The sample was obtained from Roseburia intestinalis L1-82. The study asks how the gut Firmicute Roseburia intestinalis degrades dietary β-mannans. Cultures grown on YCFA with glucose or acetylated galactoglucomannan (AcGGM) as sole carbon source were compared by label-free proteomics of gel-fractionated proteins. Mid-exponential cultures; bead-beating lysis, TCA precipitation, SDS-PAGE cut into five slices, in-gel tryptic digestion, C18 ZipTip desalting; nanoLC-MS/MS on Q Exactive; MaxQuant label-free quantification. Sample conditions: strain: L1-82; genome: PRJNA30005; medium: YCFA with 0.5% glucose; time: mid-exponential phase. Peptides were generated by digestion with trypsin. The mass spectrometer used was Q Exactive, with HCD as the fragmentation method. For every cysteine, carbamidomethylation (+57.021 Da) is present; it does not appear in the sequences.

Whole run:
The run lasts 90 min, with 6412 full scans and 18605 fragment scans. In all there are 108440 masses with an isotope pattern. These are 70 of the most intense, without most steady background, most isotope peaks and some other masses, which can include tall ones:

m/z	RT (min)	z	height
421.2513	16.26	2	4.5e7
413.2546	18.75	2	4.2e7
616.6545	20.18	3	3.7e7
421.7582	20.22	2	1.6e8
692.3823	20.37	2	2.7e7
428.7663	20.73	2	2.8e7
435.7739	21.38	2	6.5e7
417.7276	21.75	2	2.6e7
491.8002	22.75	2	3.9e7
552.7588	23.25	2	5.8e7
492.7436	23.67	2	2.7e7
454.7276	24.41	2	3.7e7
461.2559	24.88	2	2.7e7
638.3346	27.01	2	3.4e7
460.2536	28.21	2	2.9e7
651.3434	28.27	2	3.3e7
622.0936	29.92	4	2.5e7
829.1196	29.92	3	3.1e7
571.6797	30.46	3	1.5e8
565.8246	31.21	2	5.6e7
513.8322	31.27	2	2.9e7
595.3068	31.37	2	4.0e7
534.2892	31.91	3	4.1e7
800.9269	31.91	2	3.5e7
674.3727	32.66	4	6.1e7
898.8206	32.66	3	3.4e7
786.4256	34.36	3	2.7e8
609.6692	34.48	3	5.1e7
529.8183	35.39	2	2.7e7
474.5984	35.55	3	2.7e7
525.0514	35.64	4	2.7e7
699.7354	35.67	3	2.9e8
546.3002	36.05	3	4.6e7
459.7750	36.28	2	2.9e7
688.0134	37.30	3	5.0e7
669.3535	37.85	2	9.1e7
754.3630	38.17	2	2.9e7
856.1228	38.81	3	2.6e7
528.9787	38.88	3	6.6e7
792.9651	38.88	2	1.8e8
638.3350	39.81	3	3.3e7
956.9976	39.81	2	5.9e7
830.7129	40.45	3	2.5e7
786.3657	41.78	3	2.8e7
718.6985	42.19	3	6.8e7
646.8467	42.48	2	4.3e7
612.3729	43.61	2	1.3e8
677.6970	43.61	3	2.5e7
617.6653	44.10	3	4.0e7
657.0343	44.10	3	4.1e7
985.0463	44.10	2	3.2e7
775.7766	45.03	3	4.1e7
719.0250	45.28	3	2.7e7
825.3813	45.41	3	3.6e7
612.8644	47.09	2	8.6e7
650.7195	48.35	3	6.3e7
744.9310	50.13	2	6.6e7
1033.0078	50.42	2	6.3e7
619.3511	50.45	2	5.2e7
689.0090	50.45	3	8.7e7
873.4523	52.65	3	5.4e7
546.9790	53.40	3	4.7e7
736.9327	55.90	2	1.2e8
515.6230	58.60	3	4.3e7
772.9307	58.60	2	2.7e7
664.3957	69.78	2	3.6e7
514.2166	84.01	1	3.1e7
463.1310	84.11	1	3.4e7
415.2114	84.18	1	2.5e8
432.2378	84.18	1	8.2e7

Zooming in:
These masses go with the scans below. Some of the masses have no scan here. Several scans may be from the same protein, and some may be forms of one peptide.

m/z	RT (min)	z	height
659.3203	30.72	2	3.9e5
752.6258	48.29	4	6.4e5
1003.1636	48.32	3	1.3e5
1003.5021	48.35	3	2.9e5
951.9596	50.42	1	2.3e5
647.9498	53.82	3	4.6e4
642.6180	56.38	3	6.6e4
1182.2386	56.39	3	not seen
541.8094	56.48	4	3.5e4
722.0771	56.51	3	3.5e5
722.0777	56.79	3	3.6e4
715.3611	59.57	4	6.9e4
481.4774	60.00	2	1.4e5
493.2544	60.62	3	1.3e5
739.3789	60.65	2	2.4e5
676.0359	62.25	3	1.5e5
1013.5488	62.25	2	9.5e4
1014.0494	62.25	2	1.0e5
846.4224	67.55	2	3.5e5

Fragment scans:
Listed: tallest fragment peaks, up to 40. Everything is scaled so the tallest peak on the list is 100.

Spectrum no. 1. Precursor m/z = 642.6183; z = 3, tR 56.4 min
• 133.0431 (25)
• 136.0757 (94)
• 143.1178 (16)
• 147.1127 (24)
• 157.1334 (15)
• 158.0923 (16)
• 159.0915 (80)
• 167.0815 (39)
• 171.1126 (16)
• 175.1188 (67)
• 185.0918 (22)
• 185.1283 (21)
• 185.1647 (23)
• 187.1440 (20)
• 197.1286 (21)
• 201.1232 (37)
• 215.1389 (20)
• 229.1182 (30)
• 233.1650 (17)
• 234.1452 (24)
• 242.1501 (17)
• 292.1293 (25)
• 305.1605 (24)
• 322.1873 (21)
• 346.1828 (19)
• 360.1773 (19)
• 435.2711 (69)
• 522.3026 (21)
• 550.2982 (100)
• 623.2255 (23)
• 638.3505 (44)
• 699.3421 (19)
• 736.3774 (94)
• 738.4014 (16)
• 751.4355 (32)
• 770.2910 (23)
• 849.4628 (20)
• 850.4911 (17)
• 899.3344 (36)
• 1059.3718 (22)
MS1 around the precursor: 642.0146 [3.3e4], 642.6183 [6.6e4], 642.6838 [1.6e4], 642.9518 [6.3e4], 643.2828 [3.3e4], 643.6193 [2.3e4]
Fragment ions:
m/z 175.12: y1
m/z 322.19: y2
m/z 435.27: y3
m/z 550.30: y4
m/z 736.38: y5
m/z 849.46: y6
m/z 158.09: y1-NH3
m/z 305.16: y2-NH3
m/z 360.18: y5-NH3^2+
m/z 623.23: b5-H2O
m/z 770.29: b6-H2O
m/z 899.33: b7-H2O
m/z 1059.37: b8-H2O
m/z 201.12: int(DL-CO)
m/z 229.12: int(DL)
m/z 133.04: Imm-C(cam)
m/z 159.09: Imm-W
Rank 1: EMENHFECLWDLFR, high, 90%

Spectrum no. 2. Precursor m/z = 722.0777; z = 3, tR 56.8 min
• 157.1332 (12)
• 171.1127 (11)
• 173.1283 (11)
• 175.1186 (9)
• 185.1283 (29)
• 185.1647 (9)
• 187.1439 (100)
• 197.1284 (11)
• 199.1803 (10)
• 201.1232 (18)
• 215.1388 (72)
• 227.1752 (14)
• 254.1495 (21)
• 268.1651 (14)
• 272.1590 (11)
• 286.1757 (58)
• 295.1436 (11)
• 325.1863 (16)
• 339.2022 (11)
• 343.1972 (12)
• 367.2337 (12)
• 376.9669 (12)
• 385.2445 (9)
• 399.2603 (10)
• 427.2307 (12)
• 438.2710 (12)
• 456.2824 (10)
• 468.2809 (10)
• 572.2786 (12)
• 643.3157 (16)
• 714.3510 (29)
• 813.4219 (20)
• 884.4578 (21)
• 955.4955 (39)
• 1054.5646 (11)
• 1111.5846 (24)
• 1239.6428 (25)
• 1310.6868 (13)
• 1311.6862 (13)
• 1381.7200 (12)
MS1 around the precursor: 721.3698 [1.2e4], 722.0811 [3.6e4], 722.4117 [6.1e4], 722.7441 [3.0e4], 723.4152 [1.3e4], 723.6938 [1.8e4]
Fragment ions:
m/z 572.28: y5
m/z 643.32: y6
m/z 714.35: y7
m/z 813.42: y8
m/z 884.46: y9
m/z 955.50: y10
m/z 1054.56: y11
m/z 1111.58: y12
m/z 1239.64: y14
m/z 1310.69: y15
m/z 1381.72: y16
m/z 215.14: b2
m/z 286.18: b3
m/z 399.26: b4
m/z 197.13: b2-H2O
m/z 268.17: b3-H2O
m/z 187.14: a2
m/z 157.13: int(IA-CO)
m/z 171.11: int(VA)
m/z 173.13: int(SL-CO)
m/z 185.13: int(IA)
m/z 199.18: int(LI-CO)
m/z 201.12: int(SL)
m/z 227.18: int(LI)
m/z 254.15: int(LAS-H2O)
m/z 272.16: int(LAS)
m/z 343.20: int(ALAS)
m/z 385.24: int(LASL)
m/z 1311.69: y15 isotope
Rank 1: TIALASLIAAGAGVAAVAASNSHK, very high, 99%

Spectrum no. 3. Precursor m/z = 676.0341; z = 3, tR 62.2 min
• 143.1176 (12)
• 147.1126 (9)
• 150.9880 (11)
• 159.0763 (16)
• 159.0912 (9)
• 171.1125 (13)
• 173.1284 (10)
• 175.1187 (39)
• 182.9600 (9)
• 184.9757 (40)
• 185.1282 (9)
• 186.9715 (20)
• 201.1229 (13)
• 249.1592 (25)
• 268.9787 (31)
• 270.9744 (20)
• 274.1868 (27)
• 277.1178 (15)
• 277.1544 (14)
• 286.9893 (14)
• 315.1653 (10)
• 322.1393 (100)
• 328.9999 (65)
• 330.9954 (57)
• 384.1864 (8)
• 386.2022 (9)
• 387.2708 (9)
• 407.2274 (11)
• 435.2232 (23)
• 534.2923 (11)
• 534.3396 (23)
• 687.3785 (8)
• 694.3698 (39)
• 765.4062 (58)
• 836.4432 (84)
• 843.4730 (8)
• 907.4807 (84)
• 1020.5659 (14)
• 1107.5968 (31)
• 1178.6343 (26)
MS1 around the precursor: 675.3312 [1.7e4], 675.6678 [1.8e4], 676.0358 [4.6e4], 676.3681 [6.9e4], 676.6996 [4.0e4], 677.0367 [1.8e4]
Fragment ions:
m/z 175.12: y1
m/z 274.19: y2
m/z 387.27: y3
m/z 534.34: y4
m/z 694.37: y5
m/z 765.41: y6
m/z 836.44: y7
m/z 907.48: y8
m/z 1020.57: y9
m/z 1107.60: y10
m/z 1178.63: y11
m/z 159.08: b2
m/z 322.14: b3
m/z 435.22: b4
m/z 534.29: b5
m/z 407.23: a4
m/z 143.12: int(GL-CO)
m/z 171.11: int(GL)
m/z 173.13: int(SL-CO)
m/z 185.13: int(LA)
m/z 201.12: int(SL)
m/z 249.16: int(YI-CO)
m/z 277.15: int(YI)
m/z 315.17: int(GSGL)
Rank 1: SAYIVGSGLASLAAACFLVR, very high, 99%

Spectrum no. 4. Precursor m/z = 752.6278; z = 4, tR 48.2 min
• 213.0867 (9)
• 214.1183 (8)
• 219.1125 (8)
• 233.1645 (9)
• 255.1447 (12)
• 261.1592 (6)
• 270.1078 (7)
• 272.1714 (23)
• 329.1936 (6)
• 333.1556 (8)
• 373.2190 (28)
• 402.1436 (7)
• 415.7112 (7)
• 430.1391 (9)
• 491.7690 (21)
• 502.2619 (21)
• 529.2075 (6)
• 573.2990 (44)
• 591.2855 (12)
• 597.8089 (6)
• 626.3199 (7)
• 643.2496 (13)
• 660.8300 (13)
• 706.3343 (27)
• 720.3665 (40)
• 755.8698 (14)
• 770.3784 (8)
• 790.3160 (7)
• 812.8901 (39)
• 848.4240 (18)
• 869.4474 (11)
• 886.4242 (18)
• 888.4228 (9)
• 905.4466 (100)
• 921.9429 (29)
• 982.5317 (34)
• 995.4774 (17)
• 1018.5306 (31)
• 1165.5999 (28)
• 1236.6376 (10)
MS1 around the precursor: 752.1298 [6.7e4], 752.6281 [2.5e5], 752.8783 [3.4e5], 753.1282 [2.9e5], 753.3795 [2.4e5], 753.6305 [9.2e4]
Fragment ions:
m/z 272.17: y2
m/z 373.22: y3
m/z 502.26: y4
m/z 573.30: y5
m/z 720.37: y6
m/z 848.42: y7
m/z 905.45: y8
m/z 1018.53: y9
m/z 1165.60: y10
m/z 1236.64: y11
m/z 770.38: b7
m/z 869.45: b8
m/z 982.53: b9
m/z 491.77: b9^2+
m/z 597.81: b11^2+
m/z 626.32: b12^2+
m/z 706.33: b13^2+
m/z 755.87: b14^2+
m/z 812.89: b15^2+
m/z 886.42: b16^2+
m/z 591.29: b16^3+
m/z 921.94: b17^2+
m/z 995.48: b18^2+
m/z 255.14: y2-NH3
m/z 415.71: y7-H2O^2+
m/z 888.42: y8-NH3
m/z 213.09: int(PD)
m/z 214.12: int(VN)
m/z 219.11: int(FA)
m/z 233.16: int(FL-CO)
m/z 261.16: int(FL)
m/z 270.11: int(PDG)
m/z 333.16: int(NFA)
m/z 430.14: int(PDGC)
m/z 529.21: int(PDGCV)
m/z 643.25: int(PDGCVN)
Rank 1: TKGDRPDVIPDGCVNFAFLGQFAETPR, very high, 99%

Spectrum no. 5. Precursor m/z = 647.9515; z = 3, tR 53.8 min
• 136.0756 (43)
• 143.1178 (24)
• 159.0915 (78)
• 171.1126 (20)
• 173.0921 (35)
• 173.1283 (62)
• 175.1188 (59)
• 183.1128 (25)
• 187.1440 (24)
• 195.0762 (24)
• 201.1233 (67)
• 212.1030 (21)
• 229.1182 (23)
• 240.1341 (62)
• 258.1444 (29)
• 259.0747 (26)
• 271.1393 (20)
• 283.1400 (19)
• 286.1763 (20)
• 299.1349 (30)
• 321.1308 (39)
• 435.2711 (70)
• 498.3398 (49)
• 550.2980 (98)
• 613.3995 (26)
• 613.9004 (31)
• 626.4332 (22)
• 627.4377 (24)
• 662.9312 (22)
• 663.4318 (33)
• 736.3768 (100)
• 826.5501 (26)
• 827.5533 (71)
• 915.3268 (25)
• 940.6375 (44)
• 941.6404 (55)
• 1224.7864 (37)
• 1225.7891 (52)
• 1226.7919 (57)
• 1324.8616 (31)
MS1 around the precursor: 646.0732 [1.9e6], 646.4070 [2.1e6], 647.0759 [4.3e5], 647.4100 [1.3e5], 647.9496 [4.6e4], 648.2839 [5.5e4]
Relative to scan 1, this peptide measures about 16.00 Da heavier. Shared peaks include scan 1's y1, y3, y4 and y5.
Fragment ions:
m/z 175.12: y1
m/z 435.27: y3
m/z 550.30: y4
m/z 736.38: y5
m/z 259.07: b2-H2O
m/z 915.33: b7-H2O
m/z 159.09: Imm-W
Rank 1: EM[Oxidation]ENHFECLWDLFR, high, 90%

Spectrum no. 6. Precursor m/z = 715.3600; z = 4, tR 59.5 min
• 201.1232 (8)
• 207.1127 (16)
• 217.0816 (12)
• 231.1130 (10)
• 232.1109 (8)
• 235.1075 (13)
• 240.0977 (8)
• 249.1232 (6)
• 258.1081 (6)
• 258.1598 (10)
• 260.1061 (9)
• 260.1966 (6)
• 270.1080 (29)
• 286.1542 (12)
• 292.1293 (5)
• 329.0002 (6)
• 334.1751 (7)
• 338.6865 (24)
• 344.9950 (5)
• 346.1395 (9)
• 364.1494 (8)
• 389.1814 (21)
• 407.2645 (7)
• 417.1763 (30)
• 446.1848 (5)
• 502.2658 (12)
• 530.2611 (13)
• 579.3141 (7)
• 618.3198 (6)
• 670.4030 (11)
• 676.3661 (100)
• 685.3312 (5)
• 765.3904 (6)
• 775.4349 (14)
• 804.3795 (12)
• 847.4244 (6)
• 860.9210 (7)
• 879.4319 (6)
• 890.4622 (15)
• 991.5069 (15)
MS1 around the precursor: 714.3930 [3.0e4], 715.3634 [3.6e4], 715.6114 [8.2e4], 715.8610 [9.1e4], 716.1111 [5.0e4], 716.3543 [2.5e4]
Fragment ions:
m/z 260.20: y2
m/z 407.26: y3
m/z 579.31: y5
m/z 676.37: y6
m/z 338.69: y6^2+
m/z 775.43: y7
m/z 890.46: y8
m/z 991.51: y9
m/z 258.11: b2
m/z 804.38: b13^2+
m/z 860.92: b14^2+
m/z 240.10: b2-H2O
m/z 685.33: b11-H2O^2+
m/z 217.08: int(TD)
m/z 231.11: int(FT-H2O)
m/z 232.11: int(VC-CO)
m/z 249.12: int(FT)
m/z 258.16: int(VW-CO)
m/z 260.11: int(VC)
m/z 270.11: int(PGD)
m/z 286.15: int(VW)
m/z 334.18: int(YGL)
m/z 346.14: int(FTD-H2O)
m/z 364.15: int(FTD)
m/z 417.18: int(PGDF)
m/z 446.18: int(CVW)
m/z 530.26: int(PGDFI)
Rank 1: EQDKDKVCVWVYGLFTDVPGDFIK, high, 90%

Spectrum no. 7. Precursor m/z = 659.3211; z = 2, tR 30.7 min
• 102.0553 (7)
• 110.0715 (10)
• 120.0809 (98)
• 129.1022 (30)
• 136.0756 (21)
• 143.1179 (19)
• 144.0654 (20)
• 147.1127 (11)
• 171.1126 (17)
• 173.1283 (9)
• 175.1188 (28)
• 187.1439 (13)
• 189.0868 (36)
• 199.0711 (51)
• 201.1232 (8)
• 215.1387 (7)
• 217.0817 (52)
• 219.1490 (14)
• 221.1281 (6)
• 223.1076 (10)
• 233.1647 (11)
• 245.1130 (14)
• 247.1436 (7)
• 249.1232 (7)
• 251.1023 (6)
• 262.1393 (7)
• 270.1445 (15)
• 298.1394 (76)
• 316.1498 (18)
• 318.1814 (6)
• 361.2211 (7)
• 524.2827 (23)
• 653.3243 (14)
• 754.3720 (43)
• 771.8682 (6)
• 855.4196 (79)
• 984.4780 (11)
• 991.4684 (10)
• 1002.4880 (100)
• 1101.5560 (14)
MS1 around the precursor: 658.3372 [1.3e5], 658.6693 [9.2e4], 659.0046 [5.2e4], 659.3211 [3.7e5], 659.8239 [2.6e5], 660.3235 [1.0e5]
Fragment ions:
m/z 175.12: y1
m/z 361.22: y3
m/z 524.28: y4
m/z 653.32: y5
m/z 754.37: y6
m/z 855.42: y7
m/z 1002.49: y8
m/z 1101.56: y9
m/z 217.08: b2
m/z 316.15: b3
m/z 984.48: y8-H2O
m/z 199.07: b2-H2O
m/z 298.14: b3-H2O
m/z 189.09: a2
m/z 173.13: int(TV-CO)
m/z 201.12: int(TV)
m/z 219.15: int(VF-CO)
m/z 221.13: int(FT-CO)
m/z 223.11: int(YS-CO)
m/z 247.14: int(VF)
m/z 249.12: int(FT)
m/z 251.10: int(YS)
m/z 102.06: Imm-E
m/z 120.08: Imm-F
m/z 136.08: Imm-Y
Rank 1: DTVFTTEYSVR, very high, 99%

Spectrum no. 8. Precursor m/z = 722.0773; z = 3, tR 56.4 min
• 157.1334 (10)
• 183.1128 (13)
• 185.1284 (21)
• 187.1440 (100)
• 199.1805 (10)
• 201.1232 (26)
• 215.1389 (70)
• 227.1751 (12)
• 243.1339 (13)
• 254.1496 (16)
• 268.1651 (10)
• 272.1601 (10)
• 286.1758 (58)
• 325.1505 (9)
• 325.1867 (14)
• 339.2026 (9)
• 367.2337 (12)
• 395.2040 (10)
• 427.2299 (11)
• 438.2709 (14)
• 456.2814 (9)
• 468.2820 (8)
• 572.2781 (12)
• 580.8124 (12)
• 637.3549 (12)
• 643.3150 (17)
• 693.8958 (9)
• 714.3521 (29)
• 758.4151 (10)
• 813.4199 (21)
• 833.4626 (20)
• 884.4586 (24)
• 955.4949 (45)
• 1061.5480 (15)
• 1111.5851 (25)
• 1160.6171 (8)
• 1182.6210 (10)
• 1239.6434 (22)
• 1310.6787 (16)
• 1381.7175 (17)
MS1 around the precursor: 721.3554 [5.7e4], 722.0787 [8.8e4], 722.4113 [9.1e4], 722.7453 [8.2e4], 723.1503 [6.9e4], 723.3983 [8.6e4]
Same precursor as scan 2 and at about the same time. Recurring here: scan 2's y7, y8, y9, y10, y12, y14, y15 and y16.
Fragment ions:
m/z 572.28: y5
m/z 643.32: y6
m/z 714.35: y7
m/z 813.42: y8
m/z 884.46: y9
m/z 955.49: y10
m/z 1111.59: y12
m/z 1182.62: y13
m/z 1239.64: y14
m/z 1310.68: y15
m/z 1381.72: y16
m/z 215.14: b2
m/z 286.18: b3
m/z 268.17: b3-H2O
m/z 187.14: a2
m/z 157.13: int(IA-CO)
m/z 183.11: int(SL-H2O)
m/z 185.13: int(IA)
m/z 199.18: int(LI-CO)
m/z 201.12: int(SL)
m/z 227.18: int(LI)
m/z 254.15: int(LAS-H2O)
m/z 272.16: int(LAS)
Rank 1: TIALASLIAAGAGVAAVAASNSHK, very high, 99%

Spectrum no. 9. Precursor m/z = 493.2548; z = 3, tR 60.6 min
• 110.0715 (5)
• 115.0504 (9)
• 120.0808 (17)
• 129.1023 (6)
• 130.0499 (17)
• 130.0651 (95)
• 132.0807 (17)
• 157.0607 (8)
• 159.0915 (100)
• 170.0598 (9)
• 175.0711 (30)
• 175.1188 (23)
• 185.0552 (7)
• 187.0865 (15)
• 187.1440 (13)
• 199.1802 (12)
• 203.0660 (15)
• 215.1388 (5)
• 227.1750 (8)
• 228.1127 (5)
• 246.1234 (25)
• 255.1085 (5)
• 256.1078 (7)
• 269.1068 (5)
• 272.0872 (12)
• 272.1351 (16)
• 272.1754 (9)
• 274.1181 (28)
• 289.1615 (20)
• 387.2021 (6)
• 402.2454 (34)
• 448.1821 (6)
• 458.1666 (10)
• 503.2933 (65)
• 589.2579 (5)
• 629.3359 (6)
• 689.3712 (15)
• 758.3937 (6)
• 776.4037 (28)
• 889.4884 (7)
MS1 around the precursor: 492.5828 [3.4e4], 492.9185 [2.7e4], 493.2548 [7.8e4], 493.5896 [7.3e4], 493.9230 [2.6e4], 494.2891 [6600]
Fragment ions:
m/z 175.12: y1
m/z 289.16: y2
m/z 402.25: y3
m/z 503.29: y4
m/z 689.37: y5
m/z 776.40: y6
m/z 889.49: y7
m/z 203.07: b2
m/z 589.26: b5
m/z 272.14: y2-NH3
m/z 758.39: y6-H2O
m/z 629.34: y10-H2O^2+
m/z 185.06: b2-H2O
m/z 272.09: b3-H2O
m/z 458.17: b4-H2O
m/z 175.07: a2
m/z 187.14: int(TI-CO)
m/z 199.18: int(LL-CO)
m/z 215.14: int(TI)
m/z 227.18: int(LL)
m/z 246.12: int(SW-CO)
m/z 256.11: int(SW-H2O)
m/z 274.12: int(SW)
m/z 387.20: int(SWL)
m/z 159.09: Imm-W
Rank 1: DSSWLLSWTINR, very high, 99%

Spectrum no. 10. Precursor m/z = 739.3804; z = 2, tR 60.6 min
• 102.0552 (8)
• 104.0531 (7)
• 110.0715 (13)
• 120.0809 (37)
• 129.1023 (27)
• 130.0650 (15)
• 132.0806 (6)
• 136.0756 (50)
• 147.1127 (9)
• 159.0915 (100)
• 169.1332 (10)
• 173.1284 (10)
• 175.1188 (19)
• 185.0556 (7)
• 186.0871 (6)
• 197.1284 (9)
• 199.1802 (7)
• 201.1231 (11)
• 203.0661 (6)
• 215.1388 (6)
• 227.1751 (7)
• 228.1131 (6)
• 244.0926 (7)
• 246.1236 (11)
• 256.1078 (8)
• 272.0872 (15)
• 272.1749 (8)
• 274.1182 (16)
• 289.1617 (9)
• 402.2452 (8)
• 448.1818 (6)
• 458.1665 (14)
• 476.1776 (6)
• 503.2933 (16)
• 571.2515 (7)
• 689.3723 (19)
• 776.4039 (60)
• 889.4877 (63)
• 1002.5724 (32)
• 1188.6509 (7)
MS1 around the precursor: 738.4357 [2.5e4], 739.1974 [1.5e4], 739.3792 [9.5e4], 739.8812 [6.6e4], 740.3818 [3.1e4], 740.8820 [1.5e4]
The same neutral mass as scan 9, at another charge and at about the same time. Recurring here: that scan's b2, y1, y2, y3, y4, y5, y6 and y7.
Fragment ions:
m/z 175.12: y1
m/z 289.16: y2
m/z 402.25: y3
m/z 503.29: y4
m/z 689.37: y5
m/z 776.40: y6
m/z 889.49: y7
m/z 1002.57: y8
m/z 1188.65: y9
m/z 203.07: b2
m/z 476.18: b4
m/z 185.06: b2-H2O
m/z 272.09: b3-H2O
m/z 458.17: b4-H2O
m/z 571.25: b5-H2O
m/z 448.18: a4
m/z 173.13: int(LS-CO)
m/z 197.13: int(TI-H2O)
m/z 199.18: int(LL-CO)
m/z 201.12: int(LS)
m/z 215.14: int(TI)
m/z 227.18: int(LL)
m/z 246.12: int(SW-CO)
m/z 256.11: int(SW-H2O)
m/z 274.12: int(SW)
m/z 159.09: Imm-W
Rank 1: DSSWLLSWTINR, very high, 99%

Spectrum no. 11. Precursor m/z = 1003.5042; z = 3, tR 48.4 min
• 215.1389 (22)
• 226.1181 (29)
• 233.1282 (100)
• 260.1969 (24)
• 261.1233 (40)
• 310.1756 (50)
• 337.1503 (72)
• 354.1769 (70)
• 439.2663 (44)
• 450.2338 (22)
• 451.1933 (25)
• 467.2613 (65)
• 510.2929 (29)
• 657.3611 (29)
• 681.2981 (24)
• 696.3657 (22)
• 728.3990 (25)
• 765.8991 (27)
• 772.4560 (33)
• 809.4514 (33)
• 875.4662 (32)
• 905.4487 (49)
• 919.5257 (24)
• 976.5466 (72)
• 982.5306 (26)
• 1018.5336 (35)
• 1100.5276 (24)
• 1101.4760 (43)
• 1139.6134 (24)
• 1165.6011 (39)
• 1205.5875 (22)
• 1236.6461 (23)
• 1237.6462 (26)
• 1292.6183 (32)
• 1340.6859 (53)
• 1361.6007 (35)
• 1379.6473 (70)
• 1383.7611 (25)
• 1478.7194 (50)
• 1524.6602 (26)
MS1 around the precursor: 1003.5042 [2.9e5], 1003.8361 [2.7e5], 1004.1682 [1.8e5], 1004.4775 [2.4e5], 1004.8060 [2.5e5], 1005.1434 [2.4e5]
Fragment ions:
m/z 905.45: y8
m/z 1018.53: y9
m/z 1165.60: y10
m/z 1236.65: y11
m/z 982.53: b9
m/z 1237.65: y11 isotope
Rank 1: TKGDRPDVIPDGCVNFAFLGQFAETPR selected as M+1, low, 55%; else other, low, 45%

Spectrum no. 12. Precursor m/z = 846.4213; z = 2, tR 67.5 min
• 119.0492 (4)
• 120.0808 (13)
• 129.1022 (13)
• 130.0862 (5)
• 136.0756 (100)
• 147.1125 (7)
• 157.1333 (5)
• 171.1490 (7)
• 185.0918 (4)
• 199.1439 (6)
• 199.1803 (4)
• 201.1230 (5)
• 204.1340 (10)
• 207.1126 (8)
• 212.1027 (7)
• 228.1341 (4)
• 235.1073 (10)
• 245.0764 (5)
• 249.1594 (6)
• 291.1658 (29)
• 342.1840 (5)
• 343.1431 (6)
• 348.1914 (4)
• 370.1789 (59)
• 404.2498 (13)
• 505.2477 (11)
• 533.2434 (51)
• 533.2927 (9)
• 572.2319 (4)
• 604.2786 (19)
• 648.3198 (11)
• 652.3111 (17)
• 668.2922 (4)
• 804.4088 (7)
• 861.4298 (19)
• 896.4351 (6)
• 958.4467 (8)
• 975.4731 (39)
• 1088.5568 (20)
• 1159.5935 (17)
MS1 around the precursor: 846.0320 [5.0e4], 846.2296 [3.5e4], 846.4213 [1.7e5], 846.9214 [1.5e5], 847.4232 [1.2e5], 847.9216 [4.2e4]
Fragment ions:
m/z 604.28: y5
m/z 861.43: y7
m/z 975.47: y8
m/z 1088.56: b9
m/z 958.45: y8-NH3
Rank 1: MEETLINRTMPNSR, very low, 25%; else NLQM[Oxidation]RVDAENGATAGK selected as M+1, very low, 25%; else other, low, 50%
More than one peptide fits the precursor and some of the fragments.

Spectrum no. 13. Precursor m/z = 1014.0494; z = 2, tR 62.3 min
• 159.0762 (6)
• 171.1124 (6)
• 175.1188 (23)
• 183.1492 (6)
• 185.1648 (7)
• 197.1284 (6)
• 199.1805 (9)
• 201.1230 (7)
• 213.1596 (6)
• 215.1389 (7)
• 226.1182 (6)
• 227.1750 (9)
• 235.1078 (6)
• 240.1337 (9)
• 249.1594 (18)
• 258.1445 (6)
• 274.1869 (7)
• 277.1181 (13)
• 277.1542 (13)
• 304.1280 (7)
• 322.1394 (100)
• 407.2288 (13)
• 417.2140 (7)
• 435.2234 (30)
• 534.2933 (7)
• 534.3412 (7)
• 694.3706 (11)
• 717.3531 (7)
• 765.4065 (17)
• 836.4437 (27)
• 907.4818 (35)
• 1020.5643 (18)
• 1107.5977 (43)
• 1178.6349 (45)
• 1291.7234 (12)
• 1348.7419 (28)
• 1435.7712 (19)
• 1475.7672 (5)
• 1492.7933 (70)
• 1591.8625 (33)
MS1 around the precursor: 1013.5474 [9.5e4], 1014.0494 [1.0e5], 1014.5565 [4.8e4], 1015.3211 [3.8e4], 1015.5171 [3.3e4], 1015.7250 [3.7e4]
Fragment ions:
m/z 175.12: y1
m/z 274.19: y2
m/z 534.34: y4
m/z 694.37: y5
m/z 765.41: y6
m/z 836.44: y7
m/z 907.48: y8
m/z 1020.56: y9
m/z 1107.60: y10
m/z 1178.63: y11
m/z 1291.72: y12
m/z 1348.74: y13
m/z 1435.77: y14
m/z 1492.79: y15
m/z 1591.86: y16
m/z 159.08: b2
m/z 322.14: b3
m/z 435.22: b4
m/z 534.29: b5
m/z 1475.77: y15-NH3
m/z 304.13: b3-H2O
m/z 417.21: b4-H2O
m/z 717.35: b8-H2O
m/z 407.23: a4
m/z 171.11: int(GL)
m/z 185.16: int(IV-CO)
m/z 201.12: int(SL)
m/z 213.16: int(IV)
m/z 235.11: int(AY)
m/z 240.13: int(SGL-H2O)
m/z 249.16: int(YI-CO)
m/z 258.14: int(SGL)
m/z 277.15: int(YI)
Rank 1: SAYIVGSGLASLAAACFLVR selected as M+1, very high, 99%

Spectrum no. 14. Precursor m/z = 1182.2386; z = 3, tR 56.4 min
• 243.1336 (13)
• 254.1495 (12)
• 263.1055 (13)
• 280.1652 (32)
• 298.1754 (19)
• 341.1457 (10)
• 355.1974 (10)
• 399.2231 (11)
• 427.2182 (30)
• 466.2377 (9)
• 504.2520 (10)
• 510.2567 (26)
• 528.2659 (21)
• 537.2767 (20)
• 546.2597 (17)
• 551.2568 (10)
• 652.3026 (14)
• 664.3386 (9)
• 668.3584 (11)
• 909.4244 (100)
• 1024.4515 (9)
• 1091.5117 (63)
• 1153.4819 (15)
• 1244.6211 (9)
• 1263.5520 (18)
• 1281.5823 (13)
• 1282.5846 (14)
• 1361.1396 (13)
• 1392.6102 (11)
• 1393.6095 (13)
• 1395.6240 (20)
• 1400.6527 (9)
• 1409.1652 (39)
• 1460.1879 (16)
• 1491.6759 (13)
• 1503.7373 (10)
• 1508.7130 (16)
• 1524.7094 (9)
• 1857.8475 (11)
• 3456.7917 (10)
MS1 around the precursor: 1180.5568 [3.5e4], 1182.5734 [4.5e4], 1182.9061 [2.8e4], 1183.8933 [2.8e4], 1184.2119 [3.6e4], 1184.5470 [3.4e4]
Fragment ions:
m/z 909.42: y7
m/z 1024.45: y8
m/z 1153.48: y9
m/z 1281.58: y10
m/z 1395.62: y11
m/z 1508.71: y12
m/z 1857.85: y14
m/z 1282.58: y20^2+
m/z 1409.17: y23^2+
m/z 298.18: b3
m/z 1491.68: y12-NH3
m/z 1400.65: y23-NH3^2+
m/z 280.17: b3-H2O
m/z 243.13: int(IE)
m/z 254.15: int(PGV)
m/z 355.20: int(TPGV)
m/z 427.22: int(PSIE)
m/z 528.27: int(PSIET)
Rank 1: SIPSIETPGVSVLDEYYWLNKEDPNYSLCR, high, 90%

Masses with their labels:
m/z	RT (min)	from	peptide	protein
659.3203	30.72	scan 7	DTVFTTEYSVR	Oleate hydratase (C7G8R7)
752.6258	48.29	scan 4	TKGDRPDVIPDGCVNFAFLGQFAETPR	Oleate hydratase (C7G8R7)
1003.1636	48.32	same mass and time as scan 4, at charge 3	TKGDRPDVIPDGCVNFAFLGQFAETPR	Oleate hydratase (C7G8R7)
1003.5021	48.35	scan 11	TKGDRPDVIPDGCVNFAFLGQFAETPR selected as M+1 (uncertain)	Oleate hydratase (C7G8R7), if the peptide is right
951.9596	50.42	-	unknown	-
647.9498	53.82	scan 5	EM[Oxidation]ENHFECLWDLFR	Oleate hydratase (C7G8R7)
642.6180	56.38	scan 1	EMENHFECLWDLFR	Oleate hydratase (C7G8R7)
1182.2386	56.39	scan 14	SIPSIETPGVSVLDEYYWLNKEDPNYSLCR	Oleate hydratase (C7G8R7)
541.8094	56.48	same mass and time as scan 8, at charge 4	TIALASLIAAGAGVAAVAASNSHK	Oleate hydratase (C7G8R7)
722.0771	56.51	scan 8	TIALASLIAAGAGVAAVAASNSHK	Oleate hydratase (C7G8R7)
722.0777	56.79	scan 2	TIALASLIAAGAGVAAVAASNSHK	Oleate hydratase (C7G8R7)
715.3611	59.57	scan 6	EQDKDKVCVWVYGLFTDVPGDFIK	Oleate hydratase (C7G8R7)
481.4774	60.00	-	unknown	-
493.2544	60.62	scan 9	DSSWLLSWTINR	Oleate hydratase (C7G8R7)
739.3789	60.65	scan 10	DSSWLLSWTINR	Oleate hydratase (C7G8R7)
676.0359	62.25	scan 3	SAYIVGSGLASLAAACFLVR	Oleate hydratase (C7G8R7)
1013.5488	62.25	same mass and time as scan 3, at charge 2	SAYIVGSGLASLAAACFLVR	Oleate hydratase (C7G8R7)
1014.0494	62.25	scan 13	SAYIVGSGLASLAAACFLVR selected as M+1	Oleate hydratase (C7G8R7)
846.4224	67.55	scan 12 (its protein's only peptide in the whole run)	MEETLINRTMPNSR (only a guess)	Replicative DNA helicase (A0AAQ2UGH4), if the peptide is right (rests on one peptide)

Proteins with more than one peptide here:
- Scans 1, 2, 3, 4, 5, 6, 7, 8, 9, 10, 13 and 14: 8 peptides of Oleate hydratase (RIL182_03351, C7G8R7). These scans cover residues 7-30, 87-106, 145-188, 448-459, 465-488 and 540-577 of its 660 residues. Scan 11 may belong here too.